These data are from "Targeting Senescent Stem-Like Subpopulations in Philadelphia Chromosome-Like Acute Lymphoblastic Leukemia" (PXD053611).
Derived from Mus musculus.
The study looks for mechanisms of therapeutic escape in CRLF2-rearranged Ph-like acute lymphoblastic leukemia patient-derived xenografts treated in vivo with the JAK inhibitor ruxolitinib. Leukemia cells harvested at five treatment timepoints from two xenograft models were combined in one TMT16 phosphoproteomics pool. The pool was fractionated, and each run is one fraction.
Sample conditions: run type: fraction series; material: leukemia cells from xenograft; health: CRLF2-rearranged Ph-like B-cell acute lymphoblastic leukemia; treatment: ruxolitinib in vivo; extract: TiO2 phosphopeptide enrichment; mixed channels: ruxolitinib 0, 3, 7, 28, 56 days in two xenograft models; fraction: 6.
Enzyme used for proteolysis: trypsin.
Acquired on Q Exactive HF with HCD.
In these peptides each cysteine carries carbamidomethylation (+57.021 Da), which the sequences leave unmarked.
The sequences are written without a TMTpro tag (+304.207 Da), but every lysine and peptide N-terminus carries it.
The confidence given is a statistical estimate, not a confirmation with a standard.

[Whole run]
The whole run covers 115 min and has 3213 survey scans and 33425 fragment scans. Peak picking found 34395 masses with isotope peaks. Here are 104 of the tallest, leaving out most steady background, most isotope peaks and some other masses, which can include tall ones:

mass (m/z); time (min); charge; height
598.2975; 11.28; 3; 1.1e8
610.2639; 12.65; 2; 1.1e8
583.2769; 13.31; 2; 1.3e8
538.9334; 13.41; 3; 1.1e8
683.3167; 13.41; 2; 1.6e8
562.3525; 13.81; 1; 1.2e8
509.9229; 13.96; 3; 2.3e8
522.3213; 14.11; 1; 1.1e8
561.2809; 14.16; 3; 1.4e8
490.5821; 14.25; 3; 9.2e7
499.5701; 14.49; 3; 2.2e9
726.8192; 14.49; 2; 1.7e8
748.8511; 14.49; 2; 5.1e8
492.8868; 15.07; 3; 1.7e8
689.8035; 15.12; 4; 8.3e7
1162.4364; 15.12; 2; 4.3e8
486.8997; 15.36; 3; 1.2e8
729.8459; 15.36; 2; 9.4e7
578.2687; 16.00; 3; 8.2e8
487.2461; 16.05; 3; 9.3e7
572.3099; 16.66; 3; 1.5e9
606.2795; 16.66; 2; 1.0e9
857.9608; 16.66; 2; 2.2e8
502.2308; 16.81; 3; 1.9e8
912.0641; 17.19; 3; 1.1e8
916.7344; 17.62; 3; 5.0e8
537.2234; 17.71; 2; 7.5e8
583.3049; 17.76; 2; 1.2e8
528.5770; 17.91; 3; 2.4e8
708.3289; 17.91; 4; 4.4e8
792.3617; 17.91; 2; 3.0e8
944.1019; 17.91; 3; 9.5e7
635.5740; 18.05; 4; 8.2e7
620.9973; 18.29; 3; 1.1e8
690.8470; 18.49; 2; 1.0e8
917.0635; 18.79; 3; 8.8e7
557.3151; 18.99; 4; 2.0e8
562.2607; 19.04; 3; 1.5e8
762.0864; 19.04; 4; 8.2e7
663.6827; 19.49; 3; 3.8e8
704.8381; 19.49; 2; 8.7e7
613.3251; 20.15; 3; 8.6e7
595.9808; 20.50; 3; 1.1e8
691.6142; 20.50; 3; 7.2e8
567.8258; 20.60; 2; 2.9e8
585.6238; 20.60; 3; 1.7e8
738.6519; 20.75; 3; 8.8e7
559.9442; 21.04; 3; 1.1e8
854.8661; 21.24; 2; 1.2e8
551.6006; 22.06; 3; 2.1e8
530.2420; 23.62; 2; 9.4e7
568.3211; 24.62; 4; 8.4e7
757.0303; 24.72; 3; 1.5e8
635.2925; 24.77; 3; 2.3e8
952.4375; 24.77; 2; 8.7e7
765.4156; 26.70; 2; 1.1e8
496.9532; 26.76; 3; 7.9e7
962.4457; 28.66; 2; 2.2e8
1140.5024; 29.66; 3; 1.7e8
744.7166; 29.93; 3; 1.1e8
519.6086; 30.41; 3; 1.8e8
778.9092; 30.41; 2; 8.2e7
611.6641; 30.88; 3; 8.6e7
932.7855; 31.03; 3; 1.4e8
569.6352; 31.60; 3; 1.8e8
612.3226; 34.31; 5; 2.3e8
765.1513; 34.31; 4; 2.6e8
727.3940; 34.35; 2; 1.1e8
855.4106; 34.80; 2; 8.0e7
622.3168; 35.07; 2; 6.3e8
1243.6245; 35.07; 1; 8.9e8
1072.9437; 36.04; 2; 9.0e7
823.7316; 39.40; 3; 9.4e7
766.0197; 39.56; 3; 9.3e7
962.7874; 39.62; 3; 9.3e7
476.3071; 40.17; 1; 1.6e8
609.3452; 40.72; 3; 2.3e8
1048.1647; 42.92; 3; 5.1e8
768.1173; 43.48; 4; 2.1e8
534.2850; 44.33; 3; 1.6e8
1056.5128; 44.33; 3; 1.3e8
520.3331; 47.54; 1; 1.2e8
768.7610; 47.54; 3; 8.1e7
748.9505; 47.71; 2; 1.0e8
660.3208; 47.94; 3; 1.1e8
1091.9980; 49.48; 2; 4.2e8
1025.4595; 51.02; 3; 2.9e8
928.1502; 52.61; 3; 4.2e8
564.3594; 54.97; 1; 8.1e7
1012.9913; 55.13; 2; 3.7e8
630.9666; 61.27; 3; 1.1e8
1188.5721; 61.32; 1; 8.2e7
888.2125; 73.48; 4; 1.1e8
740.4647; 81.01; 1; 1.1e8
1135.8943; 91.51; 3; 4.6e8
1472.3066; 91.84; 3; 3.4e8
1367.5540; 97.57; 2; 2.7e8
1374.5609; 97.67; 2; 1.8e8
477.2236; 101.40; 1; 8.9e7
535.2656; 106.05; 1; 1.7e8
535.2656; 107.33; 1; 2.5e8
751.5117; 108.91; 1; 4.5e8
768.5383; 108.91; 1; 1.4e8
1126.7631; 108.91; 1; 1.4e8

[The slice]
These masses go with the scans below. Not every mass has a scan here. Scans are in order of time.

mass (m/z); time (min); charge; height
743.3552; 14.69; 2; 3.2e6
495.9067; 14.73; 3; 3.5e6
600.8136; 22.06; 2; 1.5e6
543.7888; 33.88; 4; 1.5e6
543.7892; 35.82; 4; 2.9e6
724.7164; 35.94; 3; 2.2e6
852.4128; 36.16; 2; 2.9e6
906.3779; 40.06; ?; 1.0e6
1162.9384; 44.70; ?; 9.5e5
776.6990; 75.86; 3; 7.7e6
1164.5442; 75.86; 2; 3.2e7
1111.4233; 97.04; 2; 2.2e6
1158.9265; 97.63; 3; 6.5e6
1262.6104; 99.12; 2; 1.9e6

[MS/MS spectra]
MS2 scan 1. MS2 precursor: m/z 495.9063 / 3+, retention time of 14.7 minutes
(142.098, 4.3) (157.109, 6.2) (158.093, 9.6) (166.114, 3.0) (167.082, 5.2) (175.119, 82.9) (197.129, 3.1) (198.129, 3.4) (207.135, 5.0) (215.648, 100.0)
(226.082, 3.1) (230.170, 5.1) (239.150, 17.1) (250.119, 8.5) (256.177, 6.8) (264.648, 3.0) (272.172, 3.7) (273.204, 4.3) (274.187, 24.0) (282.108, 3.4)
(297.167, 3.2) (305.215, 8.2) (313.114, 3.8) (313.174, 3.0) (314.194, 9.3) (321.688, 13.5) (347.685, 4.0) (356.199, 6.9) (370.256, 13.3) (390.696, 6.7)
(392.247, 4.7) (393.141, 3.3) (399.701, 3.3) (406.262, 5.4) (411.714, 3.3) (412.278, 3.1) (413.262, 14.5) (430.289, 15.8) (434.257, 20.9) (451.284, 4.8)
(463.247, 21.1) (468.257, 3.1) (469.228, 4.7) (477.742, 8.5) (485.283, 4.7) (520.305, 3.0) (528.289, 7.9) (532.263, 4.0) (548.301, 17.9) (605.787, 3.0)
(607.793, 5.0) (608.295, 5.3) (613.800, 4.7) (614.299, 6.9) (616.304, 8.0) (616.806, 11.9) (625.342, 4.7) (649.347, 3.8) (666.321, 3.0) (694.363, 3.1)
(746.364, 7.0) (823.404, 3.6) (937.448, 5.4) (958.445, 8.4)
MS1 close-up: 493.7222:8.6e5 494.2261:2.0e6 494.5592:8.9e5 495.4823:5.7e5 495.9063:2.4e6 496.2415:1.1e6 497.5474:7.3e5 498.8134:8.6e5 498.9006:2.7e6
Best match: ENES[+79.9663]PDVRR
Estimated probability: 99%
Other candidates: n/a
Annotation:
157.109 y1-H2O
158.093 y1-NH3
166.114 y2^2
175.119 y1
207.135 y3-NH3^2
215.648 y3^2
256.177 int. VR
264.648 y4-NH3^2
305.215 whole tag
313.174 y5-NH3^2
314.194 y2-NH3
321.688 y5^2
356.199 y6-H3PO4^2
406.262 a1
412.278 y3-H2O
413.262 y3-NH3
430.289 y3
434.257 b1
463.247 p-H3PO4^3
468.257 int. PDVR
477.742 y8-H3PO4^2
520.305 a2
528.289 y4-NH3
548.301 b2
625.342 y5-NH3
649.347 a3
746.364 b4-H3PO4
958.445 b6-H3PO4

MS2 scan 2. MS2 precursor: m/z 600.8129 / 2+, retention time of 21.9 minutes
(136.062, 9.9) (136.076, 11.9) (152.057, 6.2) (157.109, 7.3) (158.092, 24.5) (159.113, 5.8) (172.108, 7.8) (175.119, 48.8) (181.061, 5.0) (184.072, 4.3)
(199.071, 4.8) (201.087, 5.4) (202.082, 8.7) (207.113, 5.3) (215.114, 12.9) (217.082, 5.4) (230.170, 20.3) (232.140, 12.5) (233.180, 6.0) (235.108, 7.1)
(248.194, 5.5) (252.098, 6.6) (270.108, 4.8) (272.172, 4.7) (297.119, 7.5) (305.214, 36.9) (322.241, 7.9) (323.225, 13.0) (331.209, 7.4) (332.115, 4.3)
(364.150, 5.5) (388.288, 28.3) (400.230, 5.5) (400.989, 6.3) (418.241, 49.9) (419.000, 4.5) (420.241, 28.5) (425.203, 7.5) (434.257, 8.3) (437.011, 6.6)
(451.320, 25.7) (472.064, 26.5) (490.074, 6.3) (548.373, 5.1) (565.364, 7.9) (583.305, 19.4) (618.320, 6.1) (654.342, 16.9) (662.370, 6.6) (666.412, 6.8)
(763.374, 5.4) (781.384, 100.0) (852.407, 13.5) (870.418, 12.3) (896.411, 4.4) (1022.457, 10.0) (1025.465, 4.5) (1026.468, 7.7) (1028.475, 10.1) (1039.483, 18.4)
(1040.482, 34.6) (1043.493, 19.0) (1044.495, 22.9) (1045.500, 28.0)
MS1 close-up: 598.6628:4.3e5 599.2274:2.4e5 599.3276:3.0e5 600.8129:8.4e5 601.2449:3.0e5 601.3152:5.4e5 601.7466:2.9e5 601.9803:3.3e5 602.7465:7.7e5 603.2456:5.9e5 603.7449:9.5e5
Best match: DYAESVGR
Estimated probability: 99%
Other candidates: n/a
Annotation:
136.076 imm(Y)
157.109 y1-H2O
158.092 y1-NH3
175.119 y1
199.071 int. ES-H2O
201.087 int. AE
207.113 int. YA-CO
215.114 y2-NH3
217.082 int. ES
232.140 y2
235.108 int. YA
305.214 whole tag
331.209 y3
364.150 int. YAE
400.230 y4-H2O
418.241 y4
420.241 b1
583.305 b2
618.320 y6
654.342 b3
763.374 y7-H2O
781.384 y7
852.407 b5-H2O
870.418 b5

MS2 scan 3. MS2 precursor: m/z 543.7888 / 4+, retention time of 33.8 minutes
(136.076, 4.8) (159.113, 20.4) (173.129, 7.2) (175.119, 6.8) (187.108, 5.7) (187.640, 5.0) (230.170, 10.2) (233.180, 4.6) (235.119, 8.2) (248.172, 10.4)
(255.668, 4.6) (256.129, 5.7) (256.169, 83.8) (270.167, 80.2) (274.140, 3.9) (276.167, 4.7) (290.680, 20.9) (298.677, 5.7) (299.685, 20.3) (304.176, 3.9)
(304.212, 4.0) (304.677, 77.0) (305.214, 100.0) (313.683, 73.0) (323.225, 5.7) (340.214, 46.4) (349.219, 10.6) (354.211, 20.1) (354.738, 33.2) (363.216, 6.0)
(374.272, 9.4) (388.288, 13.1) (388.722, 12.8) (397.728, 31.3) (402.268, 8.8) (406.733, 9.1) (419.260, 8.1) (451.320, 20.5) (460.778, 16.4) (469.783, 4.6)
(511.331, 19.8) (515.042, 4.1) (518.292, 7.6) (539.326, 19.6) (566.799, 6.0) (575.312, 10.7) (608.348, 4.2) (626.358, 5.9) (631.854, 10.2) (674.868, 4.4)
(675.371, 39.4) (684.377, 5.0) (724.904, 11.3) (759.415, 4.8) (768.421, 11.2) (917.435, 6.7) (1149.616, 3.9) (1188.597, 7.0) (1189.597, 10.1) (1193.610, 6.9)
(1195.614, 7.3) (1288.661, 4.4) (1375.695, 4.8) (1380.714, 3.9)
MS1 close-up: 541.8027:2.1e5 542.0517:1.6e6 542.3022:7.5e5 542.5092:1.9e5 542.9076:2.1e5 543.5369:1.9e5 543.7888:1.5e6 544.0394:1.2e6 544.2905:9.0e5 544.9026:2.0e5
Best match: PHSVSLNDT[+79.9663]ETRK
Estimated probability: 98%
Other candidates: n/a
Annotation:
159.113 int. SV-CO
187.108 int. SV
256.129 int. SVS-H2O
270.167 b2^2
274.140 int. SVS
304.212 y2^2
304.677 b3-H2O^2
305.214 whole tag
313.683 b3^2
354.211 b4-H2O^2
354.738 y3^2
363.216 b4^2
374.272 a1
397.728 b5-H2O^2
402.268 b1
406.733 b5^2
419.260 y4^2
451.320 y1
460.778 y5-H3PO4^2
511.331 a2
518.292 y6-H3PO4^2
539.326 b2
575.312 y7-H3PO4^2
608.348 b3-H2O
626.358 b3
631.854 y8-H3PO4^2
675.371 y9-H3PO4^2
724.904 y10-H3PO4^2
768.421 y11-H3PO4^2
1149.616 y7-H3PO4

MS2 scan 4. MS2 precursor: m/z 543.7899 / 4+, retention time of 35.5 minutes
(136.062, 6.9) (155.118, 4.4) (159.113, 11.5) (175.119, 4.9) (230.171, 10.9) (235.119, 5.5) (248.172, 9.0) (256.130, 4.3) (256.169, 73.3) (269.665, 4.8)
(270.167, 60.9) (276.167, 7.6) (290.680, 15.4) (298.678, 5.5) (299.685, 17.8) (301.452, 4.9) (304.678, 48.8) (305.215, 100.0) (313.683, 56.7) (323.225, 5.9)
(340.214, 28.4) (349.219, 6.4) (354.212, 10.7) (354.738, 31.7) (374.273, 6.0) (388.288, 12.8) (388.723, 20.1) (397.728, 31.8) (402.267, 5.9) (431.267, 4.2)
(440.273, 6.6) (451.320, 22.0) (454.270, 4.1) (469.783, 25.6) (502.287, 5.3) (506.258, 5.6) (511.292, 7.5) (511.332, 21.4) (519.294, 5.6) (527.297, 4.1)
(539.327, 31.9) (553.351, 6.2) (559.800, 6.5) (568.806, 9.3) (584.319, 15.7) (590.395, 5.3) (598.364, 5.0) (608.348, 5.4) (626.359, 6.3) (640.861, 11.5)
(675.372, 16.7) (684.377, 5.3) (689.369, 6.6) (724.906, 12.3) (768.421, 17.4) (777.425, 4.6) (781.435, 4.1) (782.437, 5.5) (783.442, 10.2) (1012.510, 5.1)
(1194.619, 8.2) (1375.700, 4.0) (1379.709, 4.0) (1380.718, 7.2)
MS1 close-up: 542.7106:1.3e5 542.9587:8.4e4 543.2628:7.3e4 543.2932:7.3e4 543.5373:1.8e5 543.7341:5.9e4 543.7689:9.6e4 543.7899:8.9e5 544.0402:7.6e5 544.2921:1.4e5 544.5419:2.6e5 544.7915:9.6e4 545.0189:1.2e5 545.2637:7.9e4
Same precursor as scan 3, but 2 min later. A modification may sit on another residue here, which would move the fragments between the two sites. Shared peaks include that scan's b1, b2, b2^2, b3, b3^2, y1 and y3^2.
Best match: PHSVS[+79.9663]LNDTETRK
Estimated probability: 95%
Other candidates: n/a
Annotation:
270.167 b2^2
304.678 b3-H2O^2
305.215 whole tag
313.683 b3^2
354.212 b4-H2O^2
354.738 y3^2
374.273 a1
397.728 b5-H3PO4^2
402.267 b1
451.320 y1
454.270 b6-H3PO4^2
469.783 y5^2
511.292 b7-H3PO4^2
511.332 a2
519.294 p-H3PO4^4
527.297 y6^2
539.327 b2
568.806 b8-H3PO4^2
584.319 y7^2
590.395 y2-NH3
598.364 a3
608.348 b3-H2O
626.359 b3
640.861 y8^2
675.372 y9-H3PO4^2
724.906 y10-H3PO4^2
768.421 y11-H3PO4^2

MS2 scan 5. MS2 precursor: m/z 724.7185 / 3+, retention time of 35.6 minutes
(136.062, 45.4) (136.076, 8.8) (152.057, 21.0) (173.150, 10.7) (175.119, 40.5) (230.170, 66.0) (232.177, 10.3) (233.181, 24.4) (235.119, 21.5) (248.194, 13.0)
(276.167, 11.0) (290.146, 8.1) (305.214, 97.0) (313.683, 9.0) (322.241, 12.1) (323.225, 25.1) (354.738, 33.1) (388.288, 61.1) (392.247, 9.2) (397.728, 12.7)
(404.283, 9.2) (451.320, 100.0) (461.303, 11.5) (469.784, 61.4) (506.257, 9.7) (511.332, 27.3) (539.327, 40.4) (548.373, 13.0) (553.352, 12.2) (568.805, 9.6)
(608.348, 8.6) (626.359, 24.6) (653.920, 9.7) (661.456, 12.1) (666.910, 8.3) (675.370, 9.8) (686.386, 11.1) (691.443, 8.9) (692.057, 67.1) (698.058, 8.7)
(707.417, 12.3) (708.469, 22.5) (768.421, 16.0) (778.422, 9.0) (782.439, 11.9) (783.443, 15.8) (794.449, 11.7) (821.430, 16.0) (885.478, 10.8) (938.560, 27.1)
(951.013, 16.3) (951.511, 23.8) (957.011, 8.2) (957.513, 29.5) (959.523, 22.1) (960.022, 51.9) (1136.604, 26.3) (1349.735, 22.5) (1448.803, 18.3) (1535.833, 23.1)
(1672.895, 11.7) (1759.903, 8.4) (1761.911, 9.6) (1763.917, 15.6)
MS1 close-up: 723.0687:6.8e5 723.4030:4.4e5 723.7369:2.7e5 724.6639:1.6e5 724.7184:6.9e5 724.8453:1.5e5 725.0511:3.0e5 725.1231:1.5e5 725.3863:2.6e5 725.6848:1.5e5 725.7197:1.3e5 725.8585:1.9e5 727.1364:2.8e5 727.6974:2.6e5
Same neutral mass as scan 4, at another charge and at about the same time. The peaks in common include scan 4's b2, b3, b3^2, y1, y3^2 and y5^2.
Best match: PHSVS[+79.9663]LNDTETRK
Estimated probability: 99%
Other candidates: n/a
Annotation:
305.214 whole tag
313.683 b3^2
354.738 y3^2
397.728 b5-H3PO4^2
451.320 y1
469.784 y5^2
511.332 a2
539.327 b2
568.805 b8-H3PO4^2
608.348 b3-H2O
626.359 b3
675.370 y9-H3PO4^2
691.443 y3-NH3
692.057 p-H3PO4^3
707.417 b4-H2O
708.469 y3
768.421 y11-H3PO4^2
794.449 b5-H3PO4
938.560 y5
1136.604 b8-H3PO4
1349.735 y9-H3PO4
1448.803 y10-H3PO4
1535.833 y11-H3PO4
1672.895 y12-H3PO4

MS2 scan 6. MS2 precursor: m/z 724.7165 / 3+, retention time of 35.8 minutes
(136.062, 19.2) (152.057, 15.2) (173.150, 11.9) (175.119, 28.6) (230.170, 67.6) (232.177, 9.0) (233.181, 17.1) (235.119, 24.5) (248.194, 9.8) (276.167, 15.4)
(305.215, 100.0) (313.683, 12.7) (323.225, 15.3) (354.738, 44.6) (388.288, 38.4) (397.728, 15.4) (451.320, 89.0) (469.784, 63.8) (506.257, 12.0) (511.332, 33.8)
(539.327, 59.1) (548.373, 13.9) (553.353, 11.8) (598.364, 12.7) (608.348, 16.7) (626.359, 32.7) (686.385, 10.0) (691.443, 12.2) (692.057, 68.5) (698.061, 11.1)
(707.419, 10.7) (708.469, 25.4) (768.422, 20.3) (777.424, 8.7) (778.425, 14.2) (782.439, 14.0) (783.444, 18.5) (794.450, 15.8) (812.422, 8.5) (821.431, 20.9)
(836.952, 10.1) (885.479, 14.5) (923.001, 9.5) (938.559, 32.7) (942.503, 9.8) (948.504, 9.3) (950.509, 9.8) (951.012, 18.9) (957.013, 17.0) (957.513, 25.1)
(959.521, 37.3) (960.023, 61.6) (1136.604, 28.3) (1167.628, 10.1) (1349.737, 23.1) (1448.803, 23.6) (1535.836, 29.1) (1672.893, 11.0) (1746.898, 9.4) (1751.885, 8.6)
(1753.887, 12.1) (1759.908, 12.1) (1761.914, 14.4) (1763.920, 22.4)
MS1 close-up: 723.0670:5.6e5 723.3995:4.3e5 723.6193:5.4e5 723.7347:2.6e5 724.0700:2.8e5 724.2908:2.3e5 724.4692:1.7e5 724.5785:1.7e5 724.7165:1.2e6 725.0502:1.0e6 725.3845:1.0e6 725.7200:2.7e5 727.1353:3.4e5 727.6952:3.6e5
Same neutral mass as scan 3, at another charge, but 2 min later. A modification may sit on another residue here, which would move the fragments between the two sites. The peaks in common include scan 3's b2, b3, b3^2, y1 and y3^2.
Best match: PHSVS[+79.9663]LNDTETRK
Estimated probability: 99%
Other candidates: n/a
Annotation:
305.215 whole tag
313.683 b3^2
354.738 y3^2
397.728 b5-H3PO4^2
451.320 y1
469.784 y5^2
511.332 a2
539.327 b2
598.364 a3
608.348 b3-H2O
626.359 b3
691.443 y3-NH3
692.057 p-H3PO4^3
707.419 b4-H2O
708.469 y3
768.422 y11-H3PO4^2
794.450 b5-H3PO4
812.422 b12-H3PO4^2
836.952 y12-H3PO4^2
938.559 y5
1136.604 b8-H3PO4
1167.628 y7
1349.737 y9-H3PO4
1448.803 y10-H3PO4
1535.836 y11-H3PO4
1672.893 y12-H3PO4

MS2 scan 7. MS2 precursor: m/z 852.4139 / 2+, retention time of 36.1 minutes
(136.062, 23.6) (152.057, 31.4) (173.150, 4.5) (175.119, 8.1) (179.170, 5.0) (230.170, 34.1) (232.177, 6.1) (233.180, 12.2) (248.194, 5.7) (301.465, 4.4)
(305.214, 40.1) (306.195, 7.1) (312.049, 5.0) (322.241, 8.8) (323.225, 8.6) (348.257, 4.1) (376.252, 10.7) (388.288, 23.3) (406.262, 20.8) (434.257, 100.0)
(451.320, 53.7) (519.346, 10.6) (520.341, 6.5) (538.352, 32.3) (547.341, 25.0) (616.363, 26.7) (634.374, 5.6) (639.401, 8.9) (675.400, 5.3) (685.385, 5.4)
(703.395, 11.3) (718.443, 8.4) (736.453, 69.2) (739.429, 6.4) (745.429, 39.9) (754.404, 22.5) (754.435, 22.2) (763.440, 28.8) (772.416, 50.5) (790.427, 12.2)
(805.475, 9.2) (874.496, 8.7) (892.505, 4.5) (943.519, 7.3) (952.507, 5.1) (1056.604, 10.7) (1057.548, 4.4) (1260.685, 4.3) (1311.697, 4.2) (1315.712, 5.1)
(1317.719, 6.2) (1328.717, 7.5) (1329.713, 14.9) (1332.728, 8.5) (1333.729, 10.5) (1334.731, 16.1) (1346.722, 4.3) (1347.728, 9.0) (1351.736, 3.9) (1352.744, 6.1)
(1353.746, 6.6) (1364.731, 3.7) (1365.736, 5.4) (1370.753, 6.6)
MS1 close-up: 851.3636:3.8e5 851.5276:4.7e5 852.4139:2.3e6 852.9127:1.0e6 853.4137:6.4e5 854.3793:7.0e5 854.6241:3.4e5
Best match: EISS[+79.9663]S[+79.9663]PTSK
Estimated probability: 50%
Other candidates: EIS[+79.9663]SS[+79.9663]PTSK (prob. 45%)
Localization is not certain.
Annotation, taking the likeliest candidate:
305.214 whole tag
406.262 a1
434.257 b1
451.320 y1
519.346 a2
520.341 y2-H2O
538.352 y2
547.341 b2
616.363 b3-H2O
634.374 b3
639.401 y3
703.395 b4-H3PO4
718.443 y4-H2O
736.453 y4
805.475 y5-H3PO4

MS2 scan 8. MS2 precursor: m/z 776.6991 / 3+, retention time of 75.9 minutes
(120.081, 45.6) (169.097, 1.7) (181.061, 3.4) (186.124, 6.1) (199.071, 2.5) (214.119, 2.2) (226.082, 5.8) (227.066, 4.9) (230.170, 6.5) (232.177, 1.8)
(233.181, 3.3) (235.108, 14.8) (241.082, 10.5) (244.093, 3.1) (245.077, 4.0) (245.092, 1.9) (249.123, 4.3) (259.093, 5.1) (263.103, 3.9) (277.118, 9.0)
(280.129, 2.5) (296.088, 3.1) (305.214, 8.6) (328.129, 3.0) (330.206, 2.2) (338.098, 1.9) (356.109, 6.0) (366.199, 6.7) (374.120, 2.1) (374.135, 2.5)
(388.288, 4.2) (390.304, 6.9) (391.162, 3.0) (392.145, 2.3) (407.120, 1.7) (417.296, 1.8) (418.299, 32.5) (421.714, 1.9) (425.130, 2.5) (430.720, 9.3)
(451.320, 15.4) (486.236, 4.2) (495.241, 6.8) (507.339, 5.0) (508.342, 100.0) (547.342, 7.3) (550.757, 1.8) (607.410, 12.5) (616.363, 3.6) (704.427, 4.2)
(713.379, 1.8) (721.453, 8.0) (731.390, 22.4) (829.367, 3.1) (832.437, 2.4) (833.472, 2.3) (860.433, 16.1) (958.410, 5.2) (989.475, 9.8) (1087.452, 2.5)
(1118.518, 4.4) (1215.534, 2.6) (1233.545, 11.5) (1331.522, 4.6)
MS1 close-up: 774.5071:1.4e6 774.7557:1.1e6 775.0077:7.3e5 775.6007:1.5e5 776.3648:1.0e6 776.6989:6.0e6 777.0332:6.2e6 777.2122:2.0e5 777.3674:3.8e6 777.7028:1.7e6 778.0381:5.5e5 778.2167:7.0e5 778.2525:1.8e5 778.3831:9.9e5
Best match: IES[+79.9663]DEEEDFENKVG
Estimated probability: 98%
Other candidates: n/a
Annotation:
120.081 imm(F)
226.082 int. EN-H2O
227.066 int. DE-H2O
235.108 int. DF-CO
241.082 int. EE-H2O
244.093 int. EN
245.077 int. DE
249.123 int. FE-CO
259.093 int. EE
263.103 int. DF
277.118 int. FE
305.214 whole tag
356.109 int. DEE-H2O
374.120 int. DEE
374.135 int. EDF-H2O
390.304 a1
391.162 int. FEN
392.145 int. EDF
418.299 b1
547.342 b2
607.410 y3
616.363 b3-H3PO4
704.427 y4-NH3
721.453 y4
731.390 b4-H3PO4
829.367 b4
833.472 y5-NH3
860.433 b5-H3PO4
958.410 b5
989.475 b6-H3PO4
1087.452 b6
1118.518 b7-H3PO4
1233.545 b8-H3PO4
1331.522 b8

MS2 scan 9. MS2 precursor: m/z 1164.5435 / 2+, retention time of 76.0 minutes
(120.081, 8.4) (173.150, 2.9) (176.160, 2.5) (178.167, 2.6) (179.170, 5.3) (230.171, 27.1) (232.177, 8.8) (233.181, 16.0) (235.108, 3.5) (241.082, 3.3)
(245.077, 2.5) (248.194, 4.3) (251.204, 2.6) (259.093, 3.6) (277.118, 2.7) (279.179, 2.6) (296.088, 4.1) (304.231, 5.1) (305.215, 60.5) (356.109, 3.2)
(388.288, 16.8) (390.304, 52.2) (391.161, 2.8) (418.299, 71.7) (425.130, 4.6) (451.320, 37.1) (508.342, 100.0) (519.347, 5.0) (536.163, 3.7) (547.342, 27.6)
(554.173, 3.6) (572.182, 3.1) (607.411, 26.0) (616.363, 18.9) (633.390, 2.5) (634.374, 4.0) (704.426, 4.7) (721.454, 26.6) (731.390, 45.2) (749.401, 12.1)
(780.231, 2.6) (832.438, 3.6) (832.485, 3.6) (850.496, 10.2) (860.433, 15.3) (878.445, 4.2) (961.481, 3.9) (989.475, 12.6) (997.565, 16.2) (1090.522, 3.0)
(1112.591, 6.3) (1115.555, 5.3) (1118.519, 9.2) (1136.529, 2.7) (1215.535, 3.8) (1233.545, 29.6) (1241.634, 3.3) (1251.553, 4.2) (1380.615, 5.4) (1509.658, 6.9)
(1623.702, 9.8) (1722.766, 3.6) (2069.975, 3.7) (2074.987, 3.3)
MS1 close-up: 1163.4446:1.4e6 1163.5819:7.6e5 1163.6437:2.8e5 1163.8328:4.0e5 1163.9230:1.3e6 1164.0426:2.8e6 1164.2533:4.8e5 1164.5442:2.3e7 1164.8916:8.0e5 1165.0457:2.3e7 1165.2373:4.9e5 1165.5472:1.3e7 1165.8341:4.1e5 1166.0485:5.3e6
The same neutral mass as scan 8, at another charge and at about the same time. Recurring here: that scan's b1, b2, y3 and y4.
Best match: IES[+79.9663]DEEEDFENKVG
Estimated probability: 80%
Other candidates: IES[+79.9663]DEEEDFENVKG (prob. 20%)
The peaks leave doubt about the order of one residue pair.
Annotation, taking the likeliest candidate:
120.081 imm(F)
241.082 int. EE-H2O
245.077 int. DE
259.093 int. EE
277.118 int. FE
305.215 whole tag
390.304 a1
391.161 int. FEN
418.299 b1
519.347 a2
547.342 b2
607.411 y3
616.363 b3-H3PO4
704.426 y4-NH3
721.454 y4
731.390 b4-H3PO4
832.485 y5-H2O
850.496 y5
860.433 b5-H3PO4
989.475 b6-H3PO4
997.565 y6
1112.591 y7
1115.555 p-H3PO4^2
1118.519 b7-H3PO4
1233.545 b8-H3PO4
1241.634 y8
1380.615 b9-H3PO4
1509.658 b10-H3PO4
1623.702 b11-H3PO4

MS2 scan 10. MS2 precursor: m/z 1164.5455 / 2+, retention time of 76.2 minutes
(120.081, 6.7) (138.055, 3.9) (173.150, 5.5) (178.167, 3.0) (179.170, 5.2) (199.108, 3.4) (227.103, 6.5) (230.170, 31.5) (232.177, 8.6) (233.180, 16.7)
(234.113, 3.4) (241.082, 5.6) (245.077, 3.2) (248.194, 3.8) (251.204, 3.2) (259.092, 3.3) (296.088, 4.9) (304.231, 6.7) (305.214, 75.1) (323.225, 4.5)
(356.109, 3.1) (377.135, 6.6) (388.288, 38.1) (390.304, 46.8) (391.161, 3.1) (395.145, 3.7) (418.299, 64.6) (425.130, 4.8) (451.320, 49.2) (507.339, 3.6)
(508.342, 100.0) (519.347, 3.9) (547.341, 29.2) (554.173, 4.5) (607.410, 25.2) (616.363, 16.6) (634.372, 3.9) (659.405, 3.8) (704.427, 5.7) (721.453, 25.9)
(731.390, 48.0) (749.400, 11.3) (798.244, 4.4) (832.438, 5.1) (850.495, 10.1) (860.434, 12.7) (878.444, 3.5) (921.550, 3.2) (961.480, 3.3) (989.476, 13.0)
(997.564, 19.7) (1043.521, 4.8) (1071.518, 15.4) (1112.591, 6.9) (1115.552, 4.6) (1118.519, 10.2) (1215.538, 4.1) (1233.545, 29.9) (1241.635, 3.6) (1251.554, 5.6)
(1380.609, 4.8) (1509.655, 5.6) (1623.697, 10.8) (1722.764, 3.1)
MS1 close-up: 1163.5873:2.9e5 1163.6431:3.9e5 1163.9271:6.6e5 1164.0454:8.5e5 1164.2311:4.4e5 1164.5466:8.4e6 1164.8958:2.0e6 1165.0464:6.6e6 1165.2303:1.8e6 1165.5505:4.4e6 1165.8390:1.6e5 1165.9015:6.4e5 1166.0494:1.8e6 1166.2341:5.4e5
Same neutral mass as scan 8, at another charge and at about the same time. The peaks in common include scan 8's b1, b2, y3 and y4.
Best match: IES[+79.9663]DEEEDFENKVG
Estimated probability: 80%
Other candidates: IES[+79.9663]DEEEDFENVKG (prob. 15%)
The peaks leave doubt about the order of one residue pair.
Annotation, taking the likeliest candidate:
120.081 imm(F)
241.082 int. EE-H2O
245.077 int. DE
259.092 int. EE
305.214 whole tag
390.304 a1
391.161 int. FEN
418.299 b1
519.347 a2
547.341 b2
607.410 y3
616.363 b3-H3PO4
704.427 y4-NH3
721.453 y4
731.390 b4-H3PO4
850.495 y5
860.434 b5-H3PO4
989.476 b6-H3PO4
997.564 y6
1112.591 y7
1115.552 p-H3PO4^2
1118.519 b7-H3PO4
1233.545 b8-H3PO4
1241.635 y8
1380.609 b9-H3PO4
1509.655 b10-H3PO4
1623.697 b11-H3PO4

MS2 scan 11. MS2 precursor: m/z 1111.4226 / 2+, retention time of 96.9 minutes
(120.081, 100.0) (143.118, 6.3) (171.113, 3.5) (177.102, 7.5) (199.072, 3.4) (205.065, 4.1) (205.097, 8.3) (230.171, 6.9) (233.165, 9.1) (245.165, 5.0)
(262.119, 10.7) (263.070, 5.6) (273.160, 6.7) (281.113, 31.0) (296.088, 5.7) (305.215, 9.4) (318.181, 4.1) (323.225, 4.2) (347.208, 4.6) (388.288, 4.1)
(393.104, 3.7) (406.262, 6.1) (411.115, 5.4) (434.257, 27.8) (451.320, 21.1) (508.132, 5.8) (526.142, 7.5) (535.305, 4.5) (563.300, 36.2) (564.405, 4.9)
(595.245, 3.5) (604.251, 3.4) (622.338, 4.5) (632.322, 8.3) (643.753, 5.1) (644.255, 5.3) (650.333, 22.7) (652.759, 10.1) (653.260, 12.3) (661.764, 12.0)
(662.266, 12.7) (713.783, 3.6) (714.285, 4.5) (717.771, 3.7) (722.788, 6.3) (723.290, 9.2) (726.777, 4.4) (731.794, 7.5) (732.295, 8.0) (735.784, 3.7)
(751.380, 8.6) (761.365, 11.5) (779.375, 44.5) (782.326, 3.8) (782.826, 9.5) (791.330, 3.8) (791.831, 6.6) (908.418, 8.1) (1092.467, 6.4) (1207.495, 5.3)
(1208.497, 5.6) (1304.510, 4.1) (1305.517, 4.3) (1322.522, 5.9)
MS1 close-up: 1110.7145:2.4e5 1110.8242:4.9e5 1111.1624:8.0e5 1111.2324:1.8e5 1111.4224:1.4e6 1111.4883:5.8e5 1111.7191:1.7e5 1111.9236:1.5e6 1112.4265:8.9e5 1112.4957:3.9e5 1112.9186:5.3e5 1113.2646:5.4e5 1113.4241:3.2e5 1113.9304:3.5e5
Best match: EESEES[+79.9663]DDDM[+15.9949]GFGLFD
Estimated probability: 99%
Other candidates: n/a
Annotation:
120.081 imm(F)
143.118 int. GL-CO
171.113 int. GL
177.102 int. GF-CO
205.065 int. M[+15.9949]G
205.097 int. GF
262.119 int. GFG
263.070 int. DM[+15.9949]
281.113 y2
305.215 whole tag
318.181 int. FGL
406.262 a1
434.257 b1
535.305 a2
563.300 b2
622.338 a3
632.322 b3-H2O
650.333 b3
751.380 a4
761.365 b4-H2O
779.375 b4
908.418 b5
1092.467 b7-H3PO4
1207.495 b8-H3PO4
1208.497 b8-H3PO4+i
1322.522 b9-H3PO4

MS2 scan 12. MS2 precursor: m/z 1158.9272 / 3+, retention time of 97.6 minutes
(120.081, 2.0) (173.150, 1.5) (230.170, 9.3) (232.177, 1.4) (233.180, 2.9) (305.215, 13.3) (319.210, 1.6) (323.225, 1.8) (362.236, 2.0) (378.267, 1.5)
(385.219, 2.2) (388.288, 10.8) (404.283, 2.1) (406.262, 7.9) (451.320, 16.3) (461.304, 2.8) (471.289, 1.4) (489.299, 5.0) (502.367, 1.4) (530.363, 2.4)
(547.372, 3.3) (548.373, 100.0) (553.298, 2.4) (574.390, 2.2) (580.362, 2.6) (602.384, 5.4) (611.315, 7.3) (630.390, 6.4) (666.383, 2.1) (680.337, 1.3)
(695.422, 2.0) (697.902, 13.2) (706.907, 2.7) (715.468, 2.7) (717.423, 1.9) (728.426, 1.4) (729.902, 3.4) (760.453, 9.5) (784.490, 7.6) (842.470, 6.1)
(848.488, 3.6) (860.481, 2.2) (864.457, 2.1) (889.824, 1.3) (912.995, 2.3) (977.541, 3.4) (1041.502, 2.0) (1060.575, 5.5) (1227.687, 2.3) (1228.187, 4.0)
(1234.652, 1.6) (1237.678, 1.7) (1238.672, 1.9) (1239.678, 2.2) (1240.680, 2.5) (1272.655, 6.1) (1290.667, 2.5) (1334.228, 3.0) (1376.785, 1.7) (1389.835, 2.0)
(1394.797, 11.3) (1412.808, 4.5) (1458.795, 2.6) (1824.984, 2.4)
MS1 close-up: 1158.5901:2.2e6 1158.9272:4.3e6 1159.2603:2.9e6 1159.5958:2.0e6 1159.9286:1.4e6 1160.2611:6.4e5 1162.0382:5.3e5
Best match: TM[+15.9949]IIS[+79.9663]PERLDPFADGGKT[+79.9663]PDPK at M+1
Estimated probability: 90%
Other candidates: n/a
Annotation:
120.081 imm(F)
305.215 whole tag
378.267 a1
385.219 int. RLD
406.262 b1
451.320 y1
489.299 b2-CH4SO
530.363 y2-H2O
548.373 y2
553.298 b2
602.384 b3-CH4SO
611.315 int. PERLD
666.383 b3
695.422 y8-H3PO4^2
715.468 b4-CH4SO
729.902 b10-H3PO4^2
760.453 y4
848.488 b5-H3PO4
1389.835 y8-H3PO4
1458.795 b10-H3PO4

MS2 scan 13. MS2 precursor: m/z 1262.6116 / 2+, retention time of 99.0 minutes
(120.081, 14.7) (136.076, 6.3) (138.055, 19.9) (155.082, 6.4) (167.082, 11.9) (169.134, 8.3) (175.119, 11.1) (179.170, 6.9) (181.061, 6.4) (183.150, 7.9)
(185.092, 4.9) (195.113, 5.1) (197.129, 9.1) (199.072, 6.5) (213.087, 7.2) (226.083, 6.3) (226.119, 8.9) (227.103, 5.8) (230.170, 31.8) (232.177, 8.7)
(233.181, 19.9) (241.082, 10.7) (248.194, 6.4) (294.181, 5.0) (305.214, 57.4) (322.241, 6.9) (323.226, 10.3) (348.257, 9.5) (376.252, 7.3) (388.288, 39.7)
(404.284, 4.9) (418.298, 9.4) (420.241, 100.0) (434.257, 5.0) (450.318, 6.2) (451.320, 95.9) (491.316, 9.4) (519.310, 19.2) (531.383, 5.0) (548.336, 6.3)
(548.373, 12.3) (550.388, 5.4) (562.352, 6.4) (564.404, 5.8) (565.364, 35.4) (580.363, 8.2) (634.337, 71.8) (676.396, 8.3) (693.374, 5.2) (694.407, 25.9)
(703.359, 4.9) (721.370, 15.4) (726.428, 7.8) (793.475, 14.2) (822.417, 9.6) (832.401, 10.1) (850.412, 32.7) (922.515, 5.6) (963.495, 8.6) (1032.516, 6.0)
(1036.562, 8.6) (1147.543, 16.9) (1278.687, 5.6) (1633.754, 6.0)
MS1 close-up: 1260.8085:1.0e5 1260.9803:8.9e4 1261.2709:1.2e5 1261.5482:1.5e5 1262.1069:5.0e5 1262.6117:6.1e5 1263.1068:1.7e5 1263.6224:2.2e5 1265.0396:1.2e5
Best match: DVDSEIS[+79.9663]DLETEIENK
Estimated probability: 85%
Other candidates: DVDSEISDLET[+79.9663]EIENK (prob. 10%)
Localization is not certain.
Annotation, taking the likeliest candidate:
305.214 whole tag
420.241 b1
451.320 y1
491.316 a2
519.310 b2
548.336 y2-NH3
565.364 y2
634.337 b3
676.396 y3-H2O
693.374 a4
694.407 y3
703.359 b4-H2O
721.370 b4
822.417 a5
832.401 b5-H2O
850.412 b5
963.495 b6
1032.516 b7-H3PO4
1147.543 b8-H3PO4

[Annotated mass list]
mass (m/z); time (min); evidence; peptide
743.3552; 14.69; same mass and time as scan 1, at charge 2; ENES[+79.9663]PDVRR
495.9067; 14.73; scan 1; ENES[+79.9663]PDVRR
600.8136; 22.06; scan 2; DYAESVGR
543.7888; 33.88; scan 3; PHSVSLNDT[+79.9663]ETRK
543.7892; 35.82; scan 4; PHSVS[+79.9663]LNDTETRK
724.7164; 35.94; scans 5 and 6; PHSVS[+79.9663]LNDTETRK
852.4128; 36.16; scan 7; EISS[+79.9663]S[+79.9663]PTSK (site uncertain)
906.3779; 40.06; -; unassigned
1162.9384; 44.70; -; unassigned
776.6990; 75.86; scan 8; IES[+79.9663]DEEEDFENKVG
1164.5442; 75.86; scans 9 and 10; IES[+79.9663]DEEEDFENKVG (uncertain)
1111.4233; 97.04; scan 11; EESEES[+79.9663]DDDM[+15.9949]GFGLFD
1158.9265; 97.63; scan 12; TM[+15.9949]IIS[+79.9663]PERLDPFADGGKT[+79.9663]PDPK at M+1
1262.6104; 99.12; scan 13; DVDSEIS[+79.9663]DLETEIENK (site uncertain)